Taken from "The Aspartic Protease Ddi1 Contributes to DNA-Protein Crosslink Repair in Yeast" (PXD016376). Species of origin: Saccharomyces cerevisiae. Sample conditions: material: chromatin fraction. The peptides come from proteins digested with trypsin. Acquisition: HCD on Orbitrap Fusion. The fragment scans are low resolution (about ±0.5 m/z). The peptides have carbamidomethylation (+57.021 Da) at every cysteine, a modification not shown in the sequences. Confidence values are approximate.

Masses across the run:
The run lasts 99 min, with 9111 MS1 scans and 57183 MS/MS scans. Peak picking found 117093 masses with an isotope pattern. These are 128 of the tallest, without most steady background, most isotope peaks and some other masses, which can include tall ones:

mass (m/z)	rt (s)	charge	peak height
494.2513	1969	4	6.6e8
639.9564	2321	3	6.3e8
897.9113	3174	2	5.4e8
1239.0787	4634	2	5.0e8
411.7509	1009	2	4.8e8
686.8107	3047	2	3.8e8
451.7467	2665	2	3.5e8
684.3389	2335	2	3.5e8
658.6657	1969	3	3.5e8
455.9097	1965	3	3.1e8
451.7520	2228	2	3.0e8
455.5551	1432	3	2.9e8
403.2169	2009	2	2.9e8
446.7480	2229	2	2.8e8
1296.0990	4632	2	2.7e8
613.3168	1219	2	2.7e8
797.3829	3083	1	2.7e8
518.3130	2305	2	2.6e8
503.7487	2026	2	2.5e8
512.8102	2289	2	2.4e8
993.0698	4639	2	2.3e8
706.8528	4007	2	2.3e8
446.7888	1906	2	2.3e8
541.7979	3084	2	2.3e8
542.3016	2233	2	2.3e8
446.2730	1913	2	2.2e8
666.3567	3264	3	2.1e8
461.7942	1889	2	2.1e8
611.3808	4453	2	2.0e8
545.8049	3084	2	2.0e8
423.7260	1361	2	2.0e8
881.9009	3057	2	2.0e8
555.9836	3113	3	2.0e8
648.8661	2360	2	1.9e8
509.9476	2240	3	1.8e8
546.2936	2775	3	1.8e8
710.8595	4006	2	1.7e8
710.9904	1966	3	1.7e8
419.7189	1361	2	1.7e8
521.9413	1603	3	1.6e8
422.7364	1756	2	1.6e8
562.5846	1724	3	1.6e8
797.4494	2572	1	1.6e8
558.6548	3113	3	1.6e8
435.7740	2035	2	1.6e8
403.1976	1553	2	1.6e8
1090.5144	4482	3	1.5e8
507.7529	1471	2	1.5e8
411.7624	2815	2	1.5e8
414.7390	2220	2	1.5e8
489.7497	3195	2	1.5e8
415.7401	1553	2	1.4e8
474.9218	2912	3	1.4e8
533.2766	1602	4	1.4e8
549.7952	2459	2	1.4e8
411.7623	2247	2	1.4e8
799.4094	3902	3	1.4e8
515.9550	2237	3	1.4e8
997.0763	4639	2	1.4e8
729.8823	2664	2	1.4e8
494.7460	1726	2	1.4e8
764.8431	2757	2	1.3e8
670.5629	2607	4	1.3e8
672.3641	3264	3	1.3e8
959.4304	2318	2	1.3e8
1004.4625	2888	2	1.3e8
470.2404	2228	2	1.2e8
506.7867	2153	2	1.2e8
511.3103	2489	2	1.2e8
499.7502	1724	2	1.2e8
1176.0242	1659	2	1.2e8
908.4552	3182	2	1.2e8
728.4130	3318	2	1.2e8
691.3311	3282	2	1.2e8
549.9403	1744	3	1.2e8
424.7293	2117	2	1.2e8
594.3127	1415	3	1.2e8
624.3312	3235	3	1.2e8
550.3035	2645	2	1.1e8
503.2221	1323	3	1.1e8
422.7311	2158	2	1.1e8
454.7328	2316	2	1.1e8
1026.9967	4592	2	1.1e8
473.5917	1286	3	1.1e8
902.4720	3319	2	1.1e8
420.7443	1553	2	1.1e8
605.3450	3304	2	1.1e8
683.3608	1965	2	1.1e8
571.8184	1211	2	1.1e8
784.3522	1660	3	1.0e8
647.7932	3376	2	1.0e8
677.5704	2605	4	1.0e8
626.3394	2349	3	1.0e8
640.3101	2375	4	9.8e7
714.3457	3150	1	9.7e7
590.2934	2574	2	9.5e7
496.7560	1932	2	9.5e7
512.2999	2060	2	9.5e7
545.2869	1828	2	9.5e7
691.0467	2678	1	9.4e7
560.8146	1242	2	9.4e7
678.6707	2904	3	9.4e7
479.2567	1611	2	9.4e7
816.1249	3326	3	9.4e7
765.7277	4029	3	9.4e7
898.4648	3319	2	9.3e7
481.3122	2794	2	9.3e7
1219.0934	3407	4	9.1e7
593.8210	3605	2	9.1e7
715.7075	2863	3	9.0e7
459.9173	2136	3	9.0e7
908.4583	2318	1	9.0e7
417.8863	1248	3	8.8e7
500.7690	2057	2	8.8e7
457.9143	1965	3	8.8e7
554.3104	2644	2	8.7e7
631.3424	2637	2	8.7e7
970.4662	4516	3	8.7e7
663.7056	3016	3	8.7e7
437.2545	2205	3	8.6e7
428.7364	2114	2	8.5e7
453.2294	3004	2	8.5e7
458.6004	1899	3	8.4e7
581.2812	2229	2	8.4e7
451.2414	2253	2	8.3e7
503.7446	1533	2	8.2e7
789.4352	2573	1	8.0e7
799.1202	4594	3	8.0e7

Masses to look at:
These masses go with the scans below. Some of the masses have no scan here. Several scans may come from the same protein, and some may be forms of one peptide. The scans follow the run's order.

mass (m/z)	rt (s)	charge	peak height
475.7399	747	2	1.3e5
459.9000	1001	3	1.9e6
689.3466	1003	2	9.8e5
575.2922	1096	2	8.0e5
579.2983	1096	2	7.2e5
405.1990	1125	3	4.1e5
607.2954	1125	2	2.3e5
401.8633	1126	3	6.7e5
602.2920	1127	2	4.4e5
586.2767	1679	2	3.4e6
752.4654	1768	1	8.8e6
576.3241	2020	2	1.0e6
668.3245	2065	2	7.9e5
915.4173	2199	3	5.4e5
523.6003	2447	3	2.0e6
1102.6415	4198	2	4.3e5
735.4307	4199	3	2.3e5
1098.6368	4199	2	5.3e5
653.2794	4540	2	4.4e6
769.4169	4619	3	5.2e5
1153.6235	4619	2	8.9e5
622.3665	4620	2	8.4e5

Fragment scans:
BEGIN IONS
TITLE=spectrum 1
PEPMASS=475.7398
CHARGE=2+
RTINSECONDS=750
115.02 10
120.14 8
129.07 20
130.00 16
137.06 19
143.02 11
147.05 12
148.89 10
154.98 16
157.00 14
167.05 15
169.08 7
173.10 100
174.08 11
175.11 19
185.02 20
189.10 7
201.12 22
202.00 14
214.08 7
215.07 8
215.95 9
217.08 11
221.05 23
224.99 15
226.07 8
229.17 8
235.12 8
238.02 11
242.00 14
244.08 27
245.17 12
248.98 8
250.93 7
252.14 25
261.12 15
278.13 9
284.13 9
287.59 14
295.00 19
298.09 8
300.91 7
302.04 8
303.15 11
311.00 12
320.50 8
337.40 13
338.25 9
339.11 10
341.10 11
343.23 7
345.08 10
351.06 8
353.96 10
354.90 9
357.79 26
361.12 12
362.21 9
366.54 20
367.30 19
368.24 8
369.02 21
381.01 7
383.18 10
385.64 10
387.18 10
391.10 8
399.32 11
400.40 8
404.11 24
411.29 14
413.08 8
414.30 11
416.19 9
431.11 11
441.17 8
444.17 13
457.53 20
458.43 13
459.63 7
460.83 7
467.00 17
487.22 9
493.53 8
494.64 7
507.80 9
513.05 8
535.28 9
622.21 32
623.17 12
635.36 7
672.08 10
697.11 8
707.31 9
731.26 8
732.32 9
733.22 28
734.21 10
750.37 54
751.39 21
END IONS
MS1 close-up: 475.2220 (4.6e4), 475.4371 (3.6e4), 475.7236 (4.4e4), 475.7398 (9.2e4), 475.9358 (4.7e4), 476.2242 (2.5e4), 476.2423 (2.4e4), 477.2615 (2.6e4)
Identified fragments:
| m/z | ion |
|---|---|
| 175.11 | y1 |
| 303.15 | y2 |
| 535.28 | y4 |
| 622.21 | y5 |
| 750.37 | y6 |
| 201.12 | b2 |
| 416.19 | b4 |
| 387.18 | y3-NH3 |
| 173.10 | a2 |
| 623.17 | y5 iso1 |
| 751.39 | y6 iso1 |
Top candidate: TVQSMTQR
Confidence: very strong
Alternative assignments: -

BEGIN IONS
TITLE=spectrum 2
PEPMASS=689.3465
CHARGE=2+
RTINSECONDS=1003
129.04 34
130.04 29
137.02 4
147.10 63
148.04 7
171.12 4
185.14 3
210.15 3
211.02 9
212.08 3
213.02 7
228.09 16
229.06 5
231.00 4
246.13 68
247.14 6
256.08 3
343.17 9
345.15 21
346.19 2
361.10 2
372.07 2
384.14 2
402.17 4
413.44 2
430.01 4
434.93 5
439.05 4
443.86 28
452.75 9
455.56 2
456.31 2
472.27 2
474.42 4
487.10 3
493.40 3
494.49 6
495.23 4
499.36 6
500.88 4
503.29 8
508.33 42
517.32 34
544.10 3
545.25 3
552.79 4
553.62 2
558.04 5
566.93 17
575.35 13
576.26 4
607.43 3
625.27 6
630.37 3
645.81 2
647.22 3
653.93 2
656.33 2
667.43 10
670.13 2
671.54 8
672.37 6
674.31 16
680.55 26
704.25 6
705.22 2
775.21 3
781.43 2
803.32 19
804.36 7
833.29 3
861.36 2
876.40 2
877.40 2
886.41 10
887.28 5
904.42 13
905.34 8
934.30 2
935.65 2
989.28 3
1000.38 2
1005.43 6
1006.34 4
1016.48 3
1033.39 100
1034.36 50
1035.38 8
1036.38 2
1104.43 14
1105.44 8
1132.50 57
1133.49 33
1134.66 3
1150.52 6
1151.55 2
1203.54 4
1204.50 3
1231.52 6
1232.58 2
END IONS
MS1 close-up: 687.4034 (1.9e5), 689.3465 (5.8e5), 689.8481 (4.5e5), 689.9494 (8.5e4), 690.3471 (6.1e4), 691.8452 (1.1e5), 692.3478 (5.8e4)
Identified fragments:
| m/z | ion |
|---|---|
| 147.10 | y1 |
| 246.13 | y2 |
| 345.15 | y3 |
| 575.35 | y5 |
| 1150.52 | y10 |
| 228.09 | b2 |
| 343.17 | b3 |
| 545.25 | b5 |
| 674.31 | b6 |
| 803.32 | b7 |
| 904.42 | b8 |
| 452.75 | b8++ |
| 1033.39 | b9 |
| 1132.50 | b10 |
| 1231.52 | b11 |
| 129.04 | y1-H2O |
| 210.15 | b2-H2O |
| 211.02 | b2-NH3 |
| 656.33 | b6-H2O |
| 886.41 | b8-H2O |
| 443.86 | b8-H2O++ |
| 1016.48 | b9-NH3 |
| 876.40 | a8 |
| 1005.43 | a9 |
| 1104.43 | a10 |
| 1203.54 | a11 |
| 517.32 | b9++ or a5 |
| 566.93 | b10++ or y10-H2O++ |
| 680.55 | precursor-H2O++ |
| 576.26 | y5 iso1 |
| 804.36 | b7 iso1 |
| 905.34 | b8 iso1 |
| 1034.36 | b9 iso1 |
| 1133.49 | b10 iso1 |
| 1151.55 | y10 iso1 |
| 1232.58 | b11 iso1 |
Top candidate: ARDTTEETEVVK
Confidence: very strong
Alternative assignments: -

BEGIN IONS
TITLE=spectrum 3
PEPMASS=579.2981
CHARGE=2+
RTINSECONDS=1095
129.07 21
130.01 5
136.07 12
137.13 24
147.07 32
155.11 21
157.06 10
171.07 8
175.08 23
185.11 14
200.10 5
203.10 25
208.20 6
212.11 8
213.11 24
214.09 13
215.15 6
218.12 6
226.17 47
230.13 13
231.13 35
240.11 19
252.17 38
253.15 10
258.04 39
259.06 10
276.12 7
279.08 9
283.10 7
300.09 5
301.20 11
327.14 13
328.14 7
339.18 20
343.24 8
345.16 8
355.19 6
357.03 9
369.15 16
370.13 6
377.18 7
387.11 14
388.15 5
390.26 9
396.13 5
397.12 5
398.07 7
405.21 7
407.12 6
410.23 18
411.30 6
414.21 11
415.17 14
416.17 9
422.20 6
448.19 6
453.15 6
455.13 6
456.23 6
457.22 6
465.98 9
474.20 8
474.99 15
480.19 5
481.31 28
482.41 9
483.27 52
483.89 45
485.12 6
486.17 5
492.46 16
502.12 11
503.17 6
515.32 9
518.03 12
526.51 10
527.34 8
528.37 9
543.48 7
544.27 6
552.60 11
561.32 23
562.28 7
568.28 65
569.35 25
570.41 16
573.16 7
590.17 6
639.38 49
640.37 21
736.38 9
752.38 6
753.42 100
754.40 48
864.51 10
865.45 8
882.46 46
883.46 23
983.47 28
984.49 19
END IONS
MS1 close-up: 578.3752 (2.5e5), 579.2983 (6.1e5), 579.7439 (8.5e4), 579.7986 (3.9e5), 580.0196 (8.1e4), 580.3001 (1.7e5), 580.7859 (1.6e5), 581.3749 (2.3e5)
Identified fragments:
| m/z | ion |
|---|---|
| 155.11 | y1 |
| 226.17 | y2 |
| 339.18 | y3 |
| 410.23 | y4 |
| 481.31 | y5 |
| 568.28 | y6 |
| 639.38 | y7 |
| 753.42 | y8 |
| 882.46 | y9 |
| 983.47 | y10 |
| 492.46 | y10++ |
| 175.08 | b2 |
| 276.12 | b3 |
| 405.21 | b4 |
| 590.17 | b6 |
| 137.13 | y1-H2O |
| 208.20 | y2-H2O |
| 736.38 | y8-NH3 |
| 157.06 | b2-H2O |
| 258.04 | b3-H2O |
| 387.11 | b4-H2O |
| 502.12 | b5-NH3 |
| 573.16 | b6-NH3 |
| 147.07 | a2 |
| 411.30 | y4 iso1 |
| 482.41 | y5 iso1 |
| 569.35 | y6 iso1 |
| 640.37 | y7 iso1 |
| 754.40 | y8 iso1 |
| 883.46 | y9 iso1 |
| 984.49 | y10 iso1 |
Top candidate: SSTENASAAIAK[+8.0142]
Confidence: very strong
Alternative assignments: -

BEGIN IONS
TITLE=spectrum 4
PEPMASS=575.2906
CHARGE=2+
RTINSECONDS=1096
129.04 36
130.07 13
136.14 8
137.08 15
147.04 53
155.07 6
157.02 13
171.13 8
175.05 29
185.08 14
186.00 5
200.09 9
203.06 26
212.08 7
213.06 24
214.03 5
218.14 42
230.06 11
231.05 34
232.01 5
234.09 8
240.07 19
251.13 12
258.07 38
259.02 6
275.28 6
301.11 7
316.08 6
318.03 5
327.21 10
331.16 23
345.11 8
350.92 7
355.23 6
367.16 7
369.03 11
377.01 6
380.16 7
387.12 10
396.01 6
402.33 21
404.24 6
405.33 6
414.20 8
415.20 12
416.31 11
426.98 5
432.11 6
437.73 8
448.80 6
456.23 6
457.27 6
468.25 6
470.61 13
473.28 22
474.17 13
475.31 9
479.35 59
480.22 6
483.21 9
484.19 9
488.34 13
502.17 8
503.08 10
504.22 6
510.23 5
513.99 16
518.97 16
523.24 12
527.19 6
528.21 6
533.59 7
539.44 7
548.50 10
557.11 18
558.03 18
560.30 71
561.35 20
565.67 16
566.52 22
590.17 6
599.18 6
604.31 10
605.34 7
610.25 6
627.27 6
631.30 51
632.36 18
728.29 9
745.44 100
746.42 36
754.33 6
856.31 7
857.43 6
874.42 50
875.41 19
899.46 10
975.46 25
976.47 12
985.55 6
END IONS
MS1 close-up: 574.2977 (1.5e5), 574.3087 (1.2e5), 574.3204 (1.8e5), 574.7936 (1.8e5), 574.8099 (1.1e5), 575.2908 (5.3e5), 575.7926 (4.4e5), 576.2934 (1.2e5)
Compared with scan 3, the neutral mass is about 8.01 Da lighter. The peaks in common include that scan's b2 and b6. Moved by the same mass: scan 3's y2 to 218.14, y3 to 331.16, y4 to 402.33, y5 to 473.28, y6 to 560.30.
Identified fragments:
| m/z | ion |
|---|---|
| 218.14 | y2 |
| 331.16 | y3 |
| 402.33 | y4 |
| 473.28 | y5 |
| 560.30 | y6 |
| 631.30 | y7 |
| 745.44 | y8 |
| 874.42 | y9 |
| 437.73 | y9++ |
| 975.46 | y10 |
| 488.34 | y10++ |
| 175.05 | b2 |
| 590.17 | b6 |
| 129.04 | y1-H2O |
| 200.09 | y2-H2O |
| 456.23 | y5-NH3 |
| 479.35 | y10-H2O++ |
| 157.02 | b2-H2O |
| 258.07 | b3-H2O |
| 387.12 | b4-H2O |
| 502.17 | b5-NH3 |
| 147.04 | y1 or a2 |
| 566.52 | precursor-H2O++ |
| 561.35 | y6 iso1 |
| 632.36 | y7 iso1 |
| 746.42 | y8 iso1 |
| 875.41 | y9 iso1 |
| 976.47 | y10 iso1 |
Top candidate: SSTENASAAIAK
Confidence: very strong
Alternative assignments: -

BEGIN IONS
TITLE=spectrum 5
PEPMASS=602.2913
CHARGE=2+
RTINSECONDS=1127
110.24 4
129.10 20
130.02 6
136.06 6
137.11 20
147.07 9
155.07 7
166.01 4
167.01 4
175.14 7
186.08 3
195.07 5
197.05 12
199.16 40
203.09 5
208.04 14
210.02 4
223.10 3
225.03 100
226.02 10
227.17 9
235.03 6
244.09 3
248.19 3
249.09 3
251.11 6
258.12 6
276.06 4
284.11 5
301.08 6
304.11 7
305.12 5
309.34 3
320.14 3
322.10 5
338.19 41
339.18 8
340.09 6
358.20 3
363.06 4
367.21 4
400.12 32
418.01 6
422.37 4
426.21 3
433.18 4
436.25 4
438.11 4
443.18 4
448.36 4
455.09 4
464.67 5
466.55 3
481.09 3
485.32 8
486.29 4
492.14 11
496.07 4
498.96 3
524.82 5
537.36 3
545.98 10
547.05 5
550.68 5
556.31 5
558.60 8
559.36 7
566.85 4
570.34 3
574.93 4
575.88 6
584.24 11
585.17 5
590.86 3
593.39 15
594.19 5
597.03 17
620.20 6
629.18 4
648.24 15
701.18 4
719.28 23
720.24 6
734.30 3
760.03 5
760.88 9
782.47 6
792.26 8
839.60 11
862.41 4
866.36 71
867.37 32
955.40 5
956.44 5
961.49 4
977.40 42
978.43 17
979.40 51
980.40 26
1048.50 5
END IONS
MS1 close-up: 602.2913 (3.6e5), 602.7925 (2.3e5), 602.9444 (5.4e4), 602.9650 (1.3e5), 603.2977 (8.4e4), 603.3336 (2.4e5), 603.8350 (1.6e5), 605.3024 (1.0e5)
Identified fragments:
| m/z | ion |
|---|---|
| 175.14 | y1 |
| 304.11 | y2 |
| 433.18 | y3 |
| 648.24 | y5 |
| 719.28 | y6 |
| 866.36 | y7 |
| 979.40 | y8 |
| 558.60 | y9++ |
| 225.03 | b2 |
| 338.19 | b3 |
| 485.32 | b4 |
| 556.31 | b5 |
| 961.49 | y8-H2O |
| 208.04 | b2-NH3 |
| 320.14 | b3-H2O |
| 197.05 | a2 |
| 593.39 | precursor-H2O++ |
| 720.24 | y6 iso1 |
| 867.37 | y7 iso1 |
| 980.40 | y8 iso1 |
Top candidate: SHIFATNEER
Confidence: very strong
Alternative assignments: -

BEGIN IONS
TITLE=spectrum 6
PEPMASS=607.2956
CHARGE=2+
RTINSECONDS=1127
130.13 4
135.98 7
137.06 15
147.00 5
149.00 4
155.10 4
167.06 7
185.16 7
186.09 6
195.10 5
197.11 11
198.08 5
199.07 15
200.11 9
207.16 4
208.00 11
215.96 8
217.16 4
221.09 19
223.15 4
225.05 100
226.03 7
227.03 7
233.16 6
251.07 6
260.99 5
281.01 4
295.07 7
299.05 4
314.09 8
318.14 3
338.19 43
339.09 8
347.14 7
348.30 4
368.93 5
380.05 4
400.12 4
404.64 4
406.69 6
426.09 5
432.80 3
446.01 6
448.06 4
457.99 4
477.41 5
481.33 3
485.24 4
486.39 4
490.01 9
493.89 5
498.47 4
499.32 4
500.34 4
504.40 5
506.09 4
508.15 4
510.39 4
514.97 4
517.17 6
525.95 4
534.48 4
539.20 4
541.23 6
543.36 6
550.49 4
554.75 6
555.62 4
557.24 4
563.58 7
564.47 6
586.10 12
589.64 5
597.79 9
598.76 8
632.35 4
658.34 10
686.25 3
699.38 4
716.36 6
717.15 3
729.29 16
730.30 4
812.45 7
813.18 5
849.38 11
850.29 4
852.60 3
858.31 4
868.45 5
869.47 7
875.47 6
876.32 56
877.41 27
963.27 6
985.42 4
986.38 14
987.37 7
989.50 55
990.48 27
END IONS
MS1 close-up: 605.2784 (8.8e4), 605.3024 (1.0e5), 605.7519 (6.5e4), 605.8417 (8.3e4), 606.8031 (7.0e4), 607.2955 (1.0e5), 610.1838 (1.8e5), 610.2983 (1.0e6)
Against scan 5, this peptide measures about 10.01 Da heavier. Shared peaks include that scan's b2, b3 and b4. Moved by the same mass: that scan's y1 to 185.16, y2 to 314.09, y5 to 658.34, y6 to 729.29, y7 to 876.32.
Identified fragments:
| m/z | ion |
|---|---|
| 185.16 | y1 |
| 314.09 | y2 |
| 557.24 | y4 |
| 658.34 | y5 |
| 729.29 | y6 |
| 876.32 | y7 |
| 989.50 | y8 |
| 225.05 | b2 |
| 338.19 | b3 |
| 485.24 | b4 |
| 167.06 | y1-H2O |
| 858.31 | y7-H2O |
| 208.00 | b2-NH3 |
| 197.11 | a2 |
| 730.30 | y6 iso1 |
| 877.41 | y7 iso1 |
| 990.48 | y8 iso1 |
Top candidate: SHIFATNEER[+10.0083]
Confidence: very strong
Alternative assignments: -

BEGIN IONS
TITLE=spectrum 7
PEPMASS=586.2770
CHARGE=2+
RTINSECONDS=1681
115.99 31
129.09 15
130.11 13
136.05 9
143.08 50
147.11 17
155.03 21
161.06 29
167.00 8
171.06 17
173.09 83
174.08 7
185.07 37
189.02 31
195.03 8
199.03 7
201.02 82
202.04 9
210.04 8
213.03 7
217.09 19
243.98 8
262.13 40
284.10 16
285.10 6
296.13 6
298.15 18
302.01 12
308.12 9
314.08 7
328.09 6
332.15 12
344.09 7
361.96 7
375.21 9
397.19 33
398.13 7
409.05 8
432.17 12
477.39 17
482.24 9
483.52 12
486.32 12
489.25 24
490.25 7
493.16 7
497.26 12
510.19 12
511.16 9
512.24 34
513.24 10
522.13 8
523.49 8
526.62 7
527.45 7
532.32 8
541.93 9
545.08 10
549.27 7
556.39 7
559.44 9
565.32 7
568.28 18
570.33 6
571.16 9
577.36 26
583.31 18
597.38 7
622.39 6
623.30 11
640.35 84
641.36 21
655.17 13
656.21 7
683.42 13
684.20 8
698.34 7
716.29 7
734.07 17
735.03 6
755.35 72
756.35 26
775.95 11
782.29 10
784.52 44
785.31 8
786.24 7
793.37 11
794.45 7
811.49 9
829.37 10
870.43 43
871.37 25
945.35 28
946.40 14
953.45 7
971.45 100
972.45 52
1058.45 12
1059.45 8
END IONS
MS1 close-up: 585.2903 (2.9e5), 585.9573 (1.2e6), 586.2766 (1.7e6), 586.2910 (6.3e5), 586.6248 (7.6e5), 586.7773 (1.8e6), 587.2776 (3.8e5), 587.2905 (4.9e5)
Identified fragments:
| m/z | ion |
|---|---|
| 185.07 | y1 |
| 298.15 | y2 |
| 397.19 | y3 |
| 512.24 | y4 |
| 583.31 | y5 |
| 640.35 | y6 |
| 755.35 | y7 |
| 870.43 | y8 |
| 971.45 | y9 |
| 486.32 | y9++ |
| 201.02 | b2 |
| 302.01 | b3 |
| 167.00 | y1-H2O |
| 565.32 | y5-H2O |
| 622.39 | y6-H2O |
| 623.30 | y6-NH3 |
| 953.45 | y9-H2O |
| 284.10 | b3-H2O |
| 571.16 | b6-H2O |
| 173.09 | a2 |
| 577.36 | precursor-H2O++ |
| 398.13 | y3 iso1 |
| 513.24 | y4 iso1 |
| 641.36 | y6 iso1 |
| 756.35 | y7 iso1 |
| 871.37 | y8 iso1 |
| 972.45 | y9 iso1 |
Top candidate: AETDDGADVIR[+10.0083]
Confidence: very strong
Alternative assignments: -

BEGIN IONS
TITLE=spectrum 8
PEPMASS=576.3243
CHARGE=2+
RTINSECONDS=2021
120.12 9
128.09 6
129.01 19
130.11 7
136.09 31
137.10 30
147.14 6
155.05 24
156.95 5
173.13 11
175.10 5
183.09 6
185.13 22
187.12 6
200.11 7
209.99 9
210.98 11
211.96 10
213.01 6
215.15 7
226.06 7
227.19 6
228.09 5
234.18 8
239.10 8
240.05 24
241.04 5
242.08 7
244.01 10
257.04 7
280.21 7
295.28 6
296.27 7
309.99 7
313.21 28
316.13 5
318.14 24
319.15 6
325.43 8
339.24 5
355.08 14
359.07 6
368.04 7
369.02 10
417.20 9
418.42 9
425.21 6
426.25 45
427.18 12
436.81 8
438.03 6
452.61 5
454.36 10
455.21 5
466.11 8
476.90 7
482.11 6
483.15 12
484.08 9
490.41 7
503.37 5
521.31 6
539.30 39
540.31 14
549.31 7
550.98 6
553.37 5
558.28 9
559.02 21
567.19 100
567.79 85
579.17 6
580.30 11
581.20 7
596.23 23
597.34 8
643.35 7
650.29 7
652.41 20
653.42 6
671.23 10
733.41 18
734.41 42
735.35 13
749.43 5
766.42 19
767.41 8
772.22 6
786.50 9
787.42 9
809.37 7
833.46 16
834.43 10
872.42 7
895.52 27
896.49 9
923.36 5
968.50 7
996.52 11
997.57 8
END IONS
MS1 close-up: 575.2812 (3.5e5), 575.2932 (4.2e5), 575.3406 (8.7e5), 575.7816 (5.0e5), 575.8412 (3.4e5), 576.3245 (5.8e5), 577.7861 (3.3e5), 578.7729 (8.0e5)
Identified fragments:
| m/z | ion |
|---|---|
| 185.13 | y1 |
| 313.21 | y2 |
| 426.25 | y3 |
| 539.30 | y4 |
| 652.41 | y5 |
| 766.42 | y6 |
| 895.52 | y7 |
| 257.04 | b2 |
| 521.31 | y4-H2O |
| 749.43 | y6-NH3 |
| 239.10 | b2-H2O |
| 240.05 | b2-NH3 |
| 368.04 | b3-H2O |
| 482.11 | b4-H2O |
| 483.15 | b4-NH3 |
| 596.23 | b5-NH3 |
| 567.19 | precursor-H2O++ |
| 427.18 | y3 iso1 |
| 540.31 | y4 iso1 |
| 597.34 | b5-NH3 iso1 |
| 653.42 | y5 iso1 |
| 767.41 | y6 iso1 |
| 896.49 | y7 iso1 |
Top candidate: QQENLLIQR[+10.0083]
Confidence: very strong
Alternative assignments: -

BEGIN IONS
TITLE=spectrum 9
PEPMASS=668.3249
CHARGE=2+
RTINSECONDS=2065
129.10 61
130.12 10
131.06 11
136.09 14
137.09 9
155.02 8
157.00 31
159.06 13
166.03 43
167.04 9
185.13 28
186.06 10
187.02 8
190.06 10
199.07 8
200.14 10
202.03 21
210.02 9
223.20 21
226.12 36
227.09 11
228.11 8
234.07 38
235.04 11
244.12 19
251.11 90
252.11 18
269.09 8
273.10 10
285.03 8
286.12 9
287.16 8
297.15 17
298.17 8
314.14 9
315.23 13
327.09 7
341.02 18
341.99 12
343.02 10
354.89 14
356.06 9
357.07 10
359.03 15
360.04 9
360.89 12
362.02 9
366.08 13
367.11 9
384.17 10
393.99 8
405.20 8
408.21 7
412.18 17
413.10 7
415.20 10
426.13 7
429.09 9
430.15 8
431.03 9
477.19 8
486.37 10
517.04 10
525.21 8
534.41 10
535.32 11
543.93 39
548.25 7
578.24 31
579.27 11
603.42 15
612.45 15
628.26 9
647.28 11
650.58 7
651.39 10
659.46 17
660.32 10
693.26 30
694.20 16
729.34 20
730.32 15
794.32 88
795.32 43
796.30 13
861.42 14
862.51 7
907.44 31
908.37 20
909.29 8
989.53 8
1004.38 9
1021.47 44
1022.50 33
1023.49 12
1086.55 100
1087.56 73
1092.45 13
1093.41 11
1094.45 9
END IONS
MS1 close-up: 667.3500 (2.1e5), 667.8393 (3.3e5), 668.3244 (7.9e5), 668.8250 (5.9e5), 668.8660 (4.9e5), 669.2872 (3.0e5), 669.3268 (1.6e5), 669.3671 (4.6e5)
Identified fragments:
| m/z | ion |
|---|---|
| 185.13 | y1 |
| 314.14 | y2 |
| 477.19 | y3 |
| 578.24 | y4 |
| 693.26 | y5 |
| 794.32 | y6 |
| 907.44 | y7 |
| 1021.47 | y8 |
| 1092.45 | y9 |
| 157.00 | b2 |
| 244.12 | b3 |
| 315.23 | b4 |
| 429.09 | b5 |
| 226.12 | b3-H2O |
| 412.18 | b5-NH3 |
| 525.21 | b6-NH3 |
| 129.10 | a2 |
| 297.15 | b4-H2O or y2-NH3 |
| 659.46 | precursor-H2O++ |
| 136.09 | imm Y |
| 579.27 | y4 iso1 |
| 694.20 | y5 iso1 |
| 795.32 | y6 iso1 |
| 908.37 | y7 iso1 |
| 1093.41 | y9 iso1 |
Top candidate: GVSANLTDTYER[+10.0083]
Confidence: very strong
Alternative assignments: -

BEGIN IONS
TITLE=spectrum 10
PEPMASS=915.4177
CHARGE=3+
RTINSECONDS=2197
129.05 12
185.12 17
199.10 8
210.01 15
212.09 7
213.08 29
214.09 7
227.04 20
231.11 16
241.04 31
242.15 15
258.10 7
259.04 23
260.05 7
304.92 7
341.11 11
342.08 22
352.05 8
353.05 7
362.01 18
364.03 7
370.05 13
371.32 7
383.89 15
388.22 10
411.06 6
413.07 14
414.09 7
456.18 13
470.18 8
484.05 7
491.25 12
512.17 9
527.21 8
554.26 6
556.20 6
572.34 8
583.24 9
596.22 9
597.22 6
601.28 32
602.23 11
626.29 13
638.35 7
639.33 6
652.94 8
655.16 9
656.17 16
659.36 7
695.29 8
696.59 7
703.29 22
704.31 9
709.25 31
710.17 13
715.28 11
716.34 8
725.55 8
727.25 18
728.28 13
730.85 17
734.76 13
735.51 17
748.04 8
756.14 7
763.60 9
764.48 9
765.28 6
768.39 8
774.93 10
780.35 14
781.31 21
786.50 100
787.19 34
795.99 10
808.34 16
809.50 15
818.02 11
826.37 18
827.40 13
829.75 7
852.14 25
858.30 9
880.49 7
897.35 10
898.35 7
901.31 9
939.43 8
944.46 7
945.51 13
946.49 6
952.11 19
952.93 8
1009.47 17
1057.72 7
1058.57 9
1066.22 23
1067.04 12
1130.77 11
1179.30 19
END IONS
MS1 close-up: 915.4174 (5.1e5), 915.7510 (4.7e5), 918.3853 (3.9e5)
Identified fragments:
| m/z | ion |
|---|---|
| 362.01 | y3 |
| 491.25 | y4 |
| 703.29 | y6 |
| 652.94 | y11++ |
| 730.85 | y13++ |
| 852.14 | y15++ |
| 601.28 | y16+++ |
| 952.11 | y17++ |
| 1066.22 | y19++ |
| 1130.77 | y20++ |
| 1179.30 | y21++ |
| 259.04 | b2 |
| 388.22 | b3 |
| 129.05 | y1-H2O |
| 241.04 | b2-H2O |
| 370.05 | b3-H2O |
| 596.22 | b5-H2O |
| 231.11 | a2 or y2-NH3 |
| 786.50 | y21+++ or y14-H2O++ |
| 901.31 | y16++ or y8-NH3 |
| 704.31 | y6 iso1 |
Top candidate: EEEPENNTVIEGVKEESQPDENTK
Confidence: very strong
Alternative assignments: -

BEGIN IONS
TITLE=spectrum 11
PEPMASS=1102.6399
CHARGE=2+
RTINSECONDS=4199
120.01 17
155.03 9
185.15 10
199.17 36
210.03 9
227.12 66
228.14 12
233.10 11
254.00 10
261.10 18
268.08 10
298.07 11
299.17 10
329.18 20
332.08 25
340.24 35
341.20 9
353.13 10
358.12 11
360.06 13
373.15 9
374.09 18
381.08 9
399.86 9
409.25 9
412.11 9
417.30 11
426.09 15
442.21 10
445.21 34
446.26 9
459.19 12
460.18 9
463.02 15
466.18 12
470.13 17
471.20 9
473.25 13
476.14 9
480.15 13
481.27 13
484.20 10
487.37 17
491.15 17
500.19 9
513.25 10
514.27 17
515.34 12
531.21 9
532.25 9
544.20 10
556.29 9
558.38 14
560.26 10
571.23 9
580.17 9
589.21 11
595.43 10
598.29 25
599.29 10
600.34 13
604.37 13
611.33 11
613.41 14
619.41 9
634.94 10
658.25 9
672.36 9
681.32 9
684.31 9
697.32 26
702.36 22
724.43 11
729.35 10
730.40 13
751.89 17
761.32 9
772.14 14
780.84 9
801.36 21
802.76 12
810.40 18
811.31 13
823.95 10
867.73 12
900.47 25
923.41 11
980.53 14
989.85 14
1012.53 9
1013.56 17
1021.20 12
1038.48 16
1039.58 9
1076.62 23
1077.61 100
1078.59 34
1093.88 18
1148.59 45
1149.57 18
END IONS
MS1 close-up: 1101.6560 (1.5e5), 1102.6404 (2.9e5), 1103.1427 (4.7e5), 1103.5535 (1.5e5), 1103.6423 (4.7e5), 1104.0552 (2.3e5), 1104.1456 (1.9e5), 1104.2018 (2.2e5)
Identified fragments:
| m/z | ion |
|---|---|
| 155.03 | y1 |
| 268.08 | y2 |
| 484.20 | y4 |
| 598.29 | y5 |
| 697.32 | y6 |
| 810.40 | y7 |
| 980.53 | y9 |
| 1077.61 | y10 |
| 1148.59 | y11 |
| 823.95 | y17++ |
| 227.12 | b2 |
| 340.24 | b3 |
| 487.37 | b4 |
| 558.38 | b5 |
| 702.36 | b7 |
| 466.18 | y4-H2O |
| 684.31 | b7-H2O |
| 199.17 | a2 |
| 1093.88 | precursor-H2O++ |
| 120.01 | imm F |
| 599.29 | y5 iso1 |
| 1078.59 | y10 iso1 |
| 1149.57 | y11 iso1 |
Top candidate: IILFASGPGTVAPGLIVNSELK[+8.0142]
Confidence: very strong
Alternative assignments: -

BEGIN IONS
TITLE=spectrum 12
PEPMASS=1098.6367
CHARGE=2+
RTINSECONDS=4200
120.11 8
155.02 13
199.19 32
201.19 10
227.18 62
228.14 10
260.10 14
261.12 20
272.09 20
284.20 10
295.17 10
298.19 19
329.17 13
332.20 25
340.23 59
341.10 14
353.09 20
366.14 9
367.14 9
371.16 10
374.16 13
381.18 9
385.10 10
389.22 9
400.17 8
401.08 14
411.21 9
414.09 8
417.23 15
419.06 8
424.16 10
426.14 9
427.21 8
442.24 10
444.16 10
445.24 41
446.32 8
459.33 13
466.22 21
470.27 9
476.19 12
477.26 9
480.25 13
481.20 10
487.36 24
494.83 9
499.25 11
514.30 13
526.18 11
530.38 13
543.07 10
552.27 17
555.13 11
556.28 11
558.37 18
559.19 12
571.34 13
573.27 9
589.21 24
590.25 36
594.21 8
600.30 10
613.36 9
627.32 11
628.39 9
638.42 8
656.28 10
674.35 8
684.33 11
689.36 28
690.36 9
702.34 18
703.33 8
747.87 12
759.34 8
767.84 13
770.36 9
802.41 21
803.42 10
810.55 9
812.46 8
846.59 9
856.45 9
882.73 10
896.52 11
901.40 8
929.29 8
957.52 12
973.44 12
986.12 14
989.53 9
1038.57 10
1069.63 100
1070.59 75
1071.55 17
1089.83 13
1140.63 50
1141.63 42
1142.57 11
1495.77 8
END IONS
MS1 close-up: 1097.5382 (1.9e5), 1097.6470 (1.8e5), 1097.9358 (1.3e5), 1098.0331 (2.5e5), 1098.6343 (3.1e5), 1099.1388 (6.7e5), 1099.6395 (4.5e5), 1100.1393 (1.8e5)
Compared with scan 11, the neutral mass is about 8.01 Da lighter. The peaks in common include scan 11's b2, b3, b4, b5 and b7. Moved by the same mass: that scan's y2 to 260.10, y4 to 476.19, y5 to 590.25, y6 to 689.36, y7 to 802.41.
Identified fragments:
| m/z | ion |
|---|---|
| 260.10 | y2 |
| 389.22 | y3 |
| 476.19 | y4 |
| 590.25 | y5 |
| 689.36 | y6 |
| 802.41 | y7 |
| 1069.63 | y10 |
| 1140.63 | y11 |
| 747.87 | y15++ |
| 929.29 | y19++ |
| 227.18 | b2 |
| 340.23 | b3 |
| 487.36 | b4 |
| 558.37 | b5 |
| 702.34 | b7 |
| 856.45 | b9 |
| 957.52 | b10 |
| 371.16 | y3-H2O |
| 573.27 | y5-NH3 |
| 627.32 | b6-H2O |
| 684.33 | b7-H2O |
| 1038.57 | b11-H2O |
| 199.19 | a2 |
| 459.33 | a4 |
| 530.38 | a5 |
| 674.35 | a7 |
| 1089.83 | precursor-H2O++ |
| 120.11 | imm F |
| 690.36 | y6 iso1 |
| 703.33 | b7 iso1 |
| 803.42 | y7 iso1 |
| 1070.59 | y10 iso1 |
| 1141.63 | y11 iso1 |
Top candidate: IILFASGPGTVAPGLIVNSELK
Confidence: very strong
Alternative assignments: -

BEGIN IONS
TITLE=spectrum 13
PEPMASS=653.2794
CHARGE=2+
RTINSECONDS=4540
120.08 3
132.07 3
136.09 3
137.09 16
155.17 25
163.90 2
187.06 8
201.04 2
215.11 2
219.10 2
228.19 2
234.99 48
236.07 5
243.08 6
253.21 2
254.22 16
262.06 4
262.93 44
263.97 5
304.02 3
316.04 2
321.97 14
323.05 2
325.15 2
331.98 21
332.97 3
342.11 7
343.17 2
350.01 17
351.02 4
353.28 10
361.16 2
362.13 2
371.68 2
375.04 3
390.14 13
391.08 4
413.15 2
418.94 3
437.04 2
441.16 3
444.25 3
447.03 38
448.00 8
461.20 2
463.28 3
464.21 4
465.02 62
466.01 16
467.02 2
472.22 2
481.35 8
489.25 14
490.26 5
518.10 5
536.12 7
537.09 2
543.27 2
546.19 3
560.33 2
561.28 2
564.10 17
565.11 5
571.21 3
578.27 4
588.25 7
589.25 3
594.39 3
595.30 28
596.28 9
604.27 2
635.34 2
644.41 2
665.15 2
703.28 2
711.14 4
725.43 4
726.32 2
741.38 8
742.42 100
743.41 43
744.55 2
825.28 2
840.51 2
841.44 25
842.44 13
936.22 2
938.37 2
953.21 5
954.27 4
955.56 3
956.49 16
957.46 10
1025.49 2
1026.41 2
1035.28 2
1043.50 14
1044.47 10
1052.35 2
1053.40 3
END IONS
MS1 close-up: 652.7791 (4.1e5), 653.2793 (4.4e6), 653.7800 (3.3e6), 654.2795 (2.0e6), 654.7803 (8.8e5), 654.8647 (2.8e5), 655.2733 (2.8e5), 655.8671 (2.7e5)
Identified fragments: no assignments
Top candidate: unidentified

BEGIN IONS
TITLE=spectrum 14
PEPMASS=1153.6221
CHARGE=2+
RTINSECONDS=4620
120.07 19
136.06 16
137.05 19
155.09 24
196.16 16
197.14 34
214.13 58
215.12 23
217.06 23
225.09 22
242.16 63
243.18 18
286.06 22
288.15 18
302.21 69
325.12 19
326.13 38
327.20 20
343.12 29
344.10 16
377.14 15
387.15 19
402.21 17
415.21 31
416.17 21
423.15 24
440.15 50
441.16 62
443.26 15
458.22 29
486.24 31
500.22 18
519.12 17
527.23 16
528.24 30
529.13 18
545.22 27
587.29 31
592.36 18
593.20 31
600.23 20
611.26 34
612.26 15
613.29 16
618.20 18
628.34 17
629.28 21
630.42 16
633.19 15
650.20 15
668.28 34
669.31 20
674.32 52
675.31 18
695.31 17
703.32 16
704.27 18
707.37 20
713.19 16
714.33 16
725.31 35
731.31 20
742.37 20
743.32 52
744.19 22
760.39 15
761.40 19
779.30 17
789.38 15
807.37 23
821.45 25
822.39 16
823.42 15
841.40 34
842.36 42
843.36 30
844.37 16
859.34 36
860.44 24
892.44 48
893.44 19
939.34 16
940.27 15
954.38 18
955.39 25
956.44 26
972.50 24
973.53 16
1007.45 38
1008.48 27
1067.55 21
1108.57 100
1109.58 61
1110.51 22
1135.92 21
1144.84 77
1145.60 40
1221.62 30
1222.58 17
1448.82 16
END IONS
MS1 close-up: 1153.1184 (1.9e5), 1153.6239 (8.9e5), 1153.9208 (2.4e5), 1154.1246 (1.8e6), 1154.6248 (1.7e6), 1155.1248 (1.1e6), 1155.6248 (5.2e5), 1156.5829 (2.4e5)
Identified fragments:
| m/z | ion |
|---|---|
| 155.09 | y1 |
| 302.21 | y2 |
| 415.21 | y3 |
| 486.24 | y4 |
| 587.29 | y5 |
| 674.32 | y6 |
| 821.45 | y7 |
| 892.44 | y8 |
| 1007.45 | y9 |
| 1108.57 | y10 |
| 1221.62 | y11 |
| 611.26 | y11++ |
| 668.28 | y12++ |
| 242.16 | b2 |
| 343.12 | b3 |
| 458.22 | b4 |
| 545.22 | b5 |
| 703.32 | b7 |
| 760.39 | b8 |
| 859.34 | b9 |
| 972.50 | b10 |
| 137.05 | y1-H2O |
| 225.09 | b2-NH3 |
| 325.12 | b3-H2O |
| 326.13 | b3-NH3 |
| 440.15 | b4-H2O |
| 441.16 | b4-NH3 |
| 527.23 | b5-H2O |
| 528.24 | b5-NH3 |
| 629.28 | b6-NH3 |
| 742.37 | b8-H2O |
| 743.32 | b8-NH3 |
| 841.40 | b9-H2O |
| 842.36 | b9-NH3 |
| 954.38 | b10-H2O |
| 955.39 | b10-NH3 |
| 1067.55 | b11-H2O |
| 214.13 | a2 |
| 618.20 | a6 |
| 1144.84 | precursor-H2O++ |
| 120.07 | imm F |
| 744.19 | b8-NH3 iso1 |
| 822.39 | y7 iso1 |
| 860.44 | b9 iso1 |
| 893.44 | y8 iso1 |
| 973.53 | b10 iso1 |
| 1008.48 | y9 iso1 |
| 1109.58 | y10 iso1 |
| 1222.58 | y11 iso1 |
Top candidate: QLTDSTGGVLLLTDAFSTAIFK[+8.0142]
Confidence: very strong
Alternative assignments: -

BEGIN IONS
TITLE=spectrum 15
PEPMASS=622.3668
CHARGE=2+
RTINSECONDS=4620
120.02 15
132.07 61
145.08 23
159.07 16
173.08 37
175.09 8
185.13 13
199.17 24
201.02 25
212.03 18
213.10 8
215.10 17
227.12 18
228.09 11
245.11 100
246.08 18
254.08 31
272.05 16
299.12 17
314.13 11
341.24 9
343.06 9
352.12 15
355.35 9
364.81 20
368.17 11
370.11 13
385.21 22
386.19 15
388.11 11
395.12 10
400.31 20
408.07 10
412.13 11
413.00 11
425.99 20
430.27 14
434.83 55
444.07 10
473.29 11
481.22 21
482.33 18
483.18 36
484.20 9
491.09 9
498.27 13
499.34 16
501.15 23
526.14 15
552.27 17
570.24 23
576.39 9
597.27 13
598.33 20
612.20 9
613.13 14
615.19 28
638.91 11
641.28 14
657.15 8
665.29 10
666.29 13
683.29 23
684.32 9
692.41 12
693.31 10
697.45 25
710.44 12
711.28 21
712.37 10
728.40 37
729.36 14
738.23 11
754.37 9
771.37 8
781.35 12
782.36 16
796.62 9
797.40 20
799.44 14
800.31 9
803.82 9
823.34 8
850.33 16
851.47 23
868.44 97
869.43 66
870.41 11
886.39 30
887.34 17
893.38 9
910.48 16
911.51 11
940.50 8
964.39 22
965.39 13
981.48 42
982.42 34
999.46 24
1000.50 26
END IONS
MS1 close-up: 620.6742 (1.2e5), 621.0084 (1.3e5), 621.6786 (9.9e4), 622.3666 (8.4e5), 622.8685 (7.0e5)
Identified fragments:
| m/z | ion |
|---|---|
| 132.07 | y1 |
| 245.11 | y2 |
| 173.08 | b2 |
| 388.11 | b5 |
| 501.15 | b6 |
| 615.19 | b7 |
| 728.40 | b8 |
| 799.44 | b9 |
| 886.39 | b10 |
| 999.46 | b11 |
| 227.12 | y2-H2O |
| 498.27 | y5-H2O |
| 910.48 | y9-NH3 |
| 212.03 | b3-H2O |
| 299.12 | b4-H2O |
| 370.11 | b5-H2O |
| 483.18 | b6-H2O |
| 597.27 | b7-H2O |
| 711.28 | b8-NH3 |
| 781.35 | b9-H2O |
| 782.36 | b9-NH3 |
| 868.44 | b10-H2O |
| 981.48 | b11-H2O |
| 145.08 | a2 |
| 484.20 | b6-H2O iso1 |
| 712.37 | b8-NH3 iso1 |
| 729.36 | b8 iso1 |
| 800.31 | b9 iso1 |
| 869.43 | b10-H2O iso1 |
| 887.34 | b10 iso1 |
| 911.51 | y9-NH3 iso1 |
| 982.42 | b11-H2O iso1 |
Top candidate: ATGSALNIASLLL
Confidence: very strong
Alternative assignments: -

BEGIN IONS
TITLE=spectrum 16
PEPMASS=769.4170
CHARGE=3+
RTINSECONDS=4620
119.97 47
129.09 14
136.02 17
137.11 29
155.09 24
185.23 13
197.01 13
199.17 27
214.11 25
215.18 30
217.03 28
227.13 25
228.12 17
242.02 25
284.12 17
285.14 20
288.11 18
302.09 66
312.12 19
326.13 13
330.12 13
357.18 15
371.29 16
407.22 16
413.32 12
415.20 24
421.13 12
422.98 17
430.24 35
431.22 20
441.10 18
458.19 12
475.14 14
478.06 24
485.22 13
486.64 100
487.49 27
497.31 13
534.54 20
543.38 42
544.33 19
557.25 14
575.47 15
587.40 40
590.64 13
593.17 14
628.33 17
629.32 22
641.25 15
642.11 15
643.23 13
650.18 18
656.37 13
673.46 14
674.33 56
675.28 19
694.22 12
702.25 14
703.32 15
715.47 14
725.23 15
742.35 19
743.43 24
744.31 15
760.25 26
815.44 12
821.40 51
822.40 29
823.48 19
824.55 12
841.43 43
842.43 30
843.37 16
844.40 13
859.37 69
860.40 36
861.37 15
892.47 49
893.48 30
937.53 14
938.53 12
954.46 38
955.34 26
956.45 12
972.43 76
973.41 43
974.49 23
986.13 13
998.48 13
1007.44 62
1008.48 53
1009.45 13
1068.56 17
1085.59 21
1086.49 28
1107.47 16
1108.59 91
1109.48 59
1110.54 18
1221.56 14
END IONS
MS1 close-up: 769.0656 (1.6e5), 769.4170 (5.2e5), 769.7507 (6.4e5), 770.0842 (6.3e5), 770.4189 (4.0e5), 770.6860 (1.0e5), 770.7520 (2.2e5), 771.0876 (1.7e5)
The same neutral mass as scan 14, in a different charge state and at about the same time. Recurring here: scan 14's y3, y5, y6, y7, y8, y9, y10 and y11.
Identified fragments:
| m/z | ion |
|---|---|
| 155.09 | y1 |
| 302.09 | y2 |
| 415.20 | y3 |
| 587.40 | y5 |
| 674.33 | y6 |
| 821.40 | y7 |
| 892.47 | y8 |
| 1007.44 | y9 |
| 1108.59 | y10 |
| 1221.56 | y11 |
| 242.02 | b2 |
| 458.19 | b4 |
| 703.32 | b7 |
| 760.25 | b8 |
| 859.37 | b9 |
| 972.43 | b10 |
| 1085.59 | b11 |
| 543.38 | b11++ |
| 743.43 | b15++ |
| 137.11 | y1-H2O |
| 284.12 | y2-H2O |
| 285.14 | y2-NH3 |
| 656.37 | y6-H2O |
| 326.13 | b3-NH3 |
| 441.10 | b4-NH3 |
| 954.46 | b10-H2O |
| 214.11 | a2 |
| 119.97 | imm F |
| 675.28 | y6 iso1 |
| 822.40 | y7 iso1 |
| 893.48 | y8 iso1 |
| 955.34 | b10-H2O iso1 |
| 973.41 | b10 iso1 |
| 1109.48 | y10 iso1 |
Top candidate: QLTDSTGGVLLLTDAFSTAIFK[+8.0142]
Confidence: very strong
Alternative assignments: -

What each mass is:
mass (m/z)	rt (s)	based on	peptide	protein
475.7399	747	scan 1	TVQSMTQR	SWI3
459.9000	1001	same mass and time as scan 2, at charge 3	ARDTTEETEVVK	NOP16
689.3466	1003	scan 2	ARDTTEETEVVK	NOP16
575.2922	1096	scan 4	SSTENASAAIAK	PSE1
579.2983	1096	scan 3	SSTENASAAIAK[+8.0142]	PSE1
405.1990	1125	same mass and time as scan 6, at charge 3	SHIFATNEER[+10.0083]	SWI3
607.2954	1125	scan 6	SHIFATNEER[+10.0083]	SWI3
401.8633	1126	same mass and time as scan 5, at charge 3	SHIFATNEER	SWI3
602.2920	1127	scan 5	SHIFATNEER	SWI3
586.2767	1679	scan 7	AETDDGADVIR[+10.0083]	SEC23
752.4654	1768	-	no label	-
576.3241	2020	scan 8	QQENLLIQR[+10.0083]	SWI3
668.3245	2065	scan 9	GVSANLTDTYER[+10.0083]	PSE1
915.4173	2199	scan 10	EEEPENNTVIEGVKEESQPDENTK	SWI3
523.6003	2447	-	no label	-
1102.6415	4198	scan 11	IILFASGPGTVAPGLIVNSELK[+8.0142]	SEC23
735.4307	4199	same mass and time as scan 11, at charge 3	IILFASGPGTVAPGLIVNSELK[+8.0142]	SEC23
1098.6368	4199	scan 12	IILFASGPGTVAPGLIVNSELK	SEC23
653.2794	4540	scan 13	no label	-
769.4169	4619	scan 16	QLTDSTGGVLLLTDAFSTAIFK[+8.0142]	SEC23
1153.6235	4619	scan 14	QLTDSTGGVLLLTDAFSTAIFK[+8.0142]	SEC23
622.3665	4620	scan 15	ATGSALNIASLLL	SEC23

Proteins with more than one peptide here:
- Scans 1, 5, 6, 8 and 10: 4 peptides of SWI/SNF complex subunit SWI3 (SWI3, P32591). These scans cover residues 169-192, 622-629, 668-677 and 718-726 of its 825 residues.
- Scans 3, 4 and 9: 2 peptides of Importin subunit beta-3 (PSE1, P32337). These scans cover residues 797-808 and 962-973 of its 1089 residues.
- Scans 7, 11, 12, 14, 15 and 16: 4 peptides of Protein transport protein SEC23 (SEC23, P15303). These scans cover residues 261-273, 284-305, 360-381 and 540-550 of its 768 residues.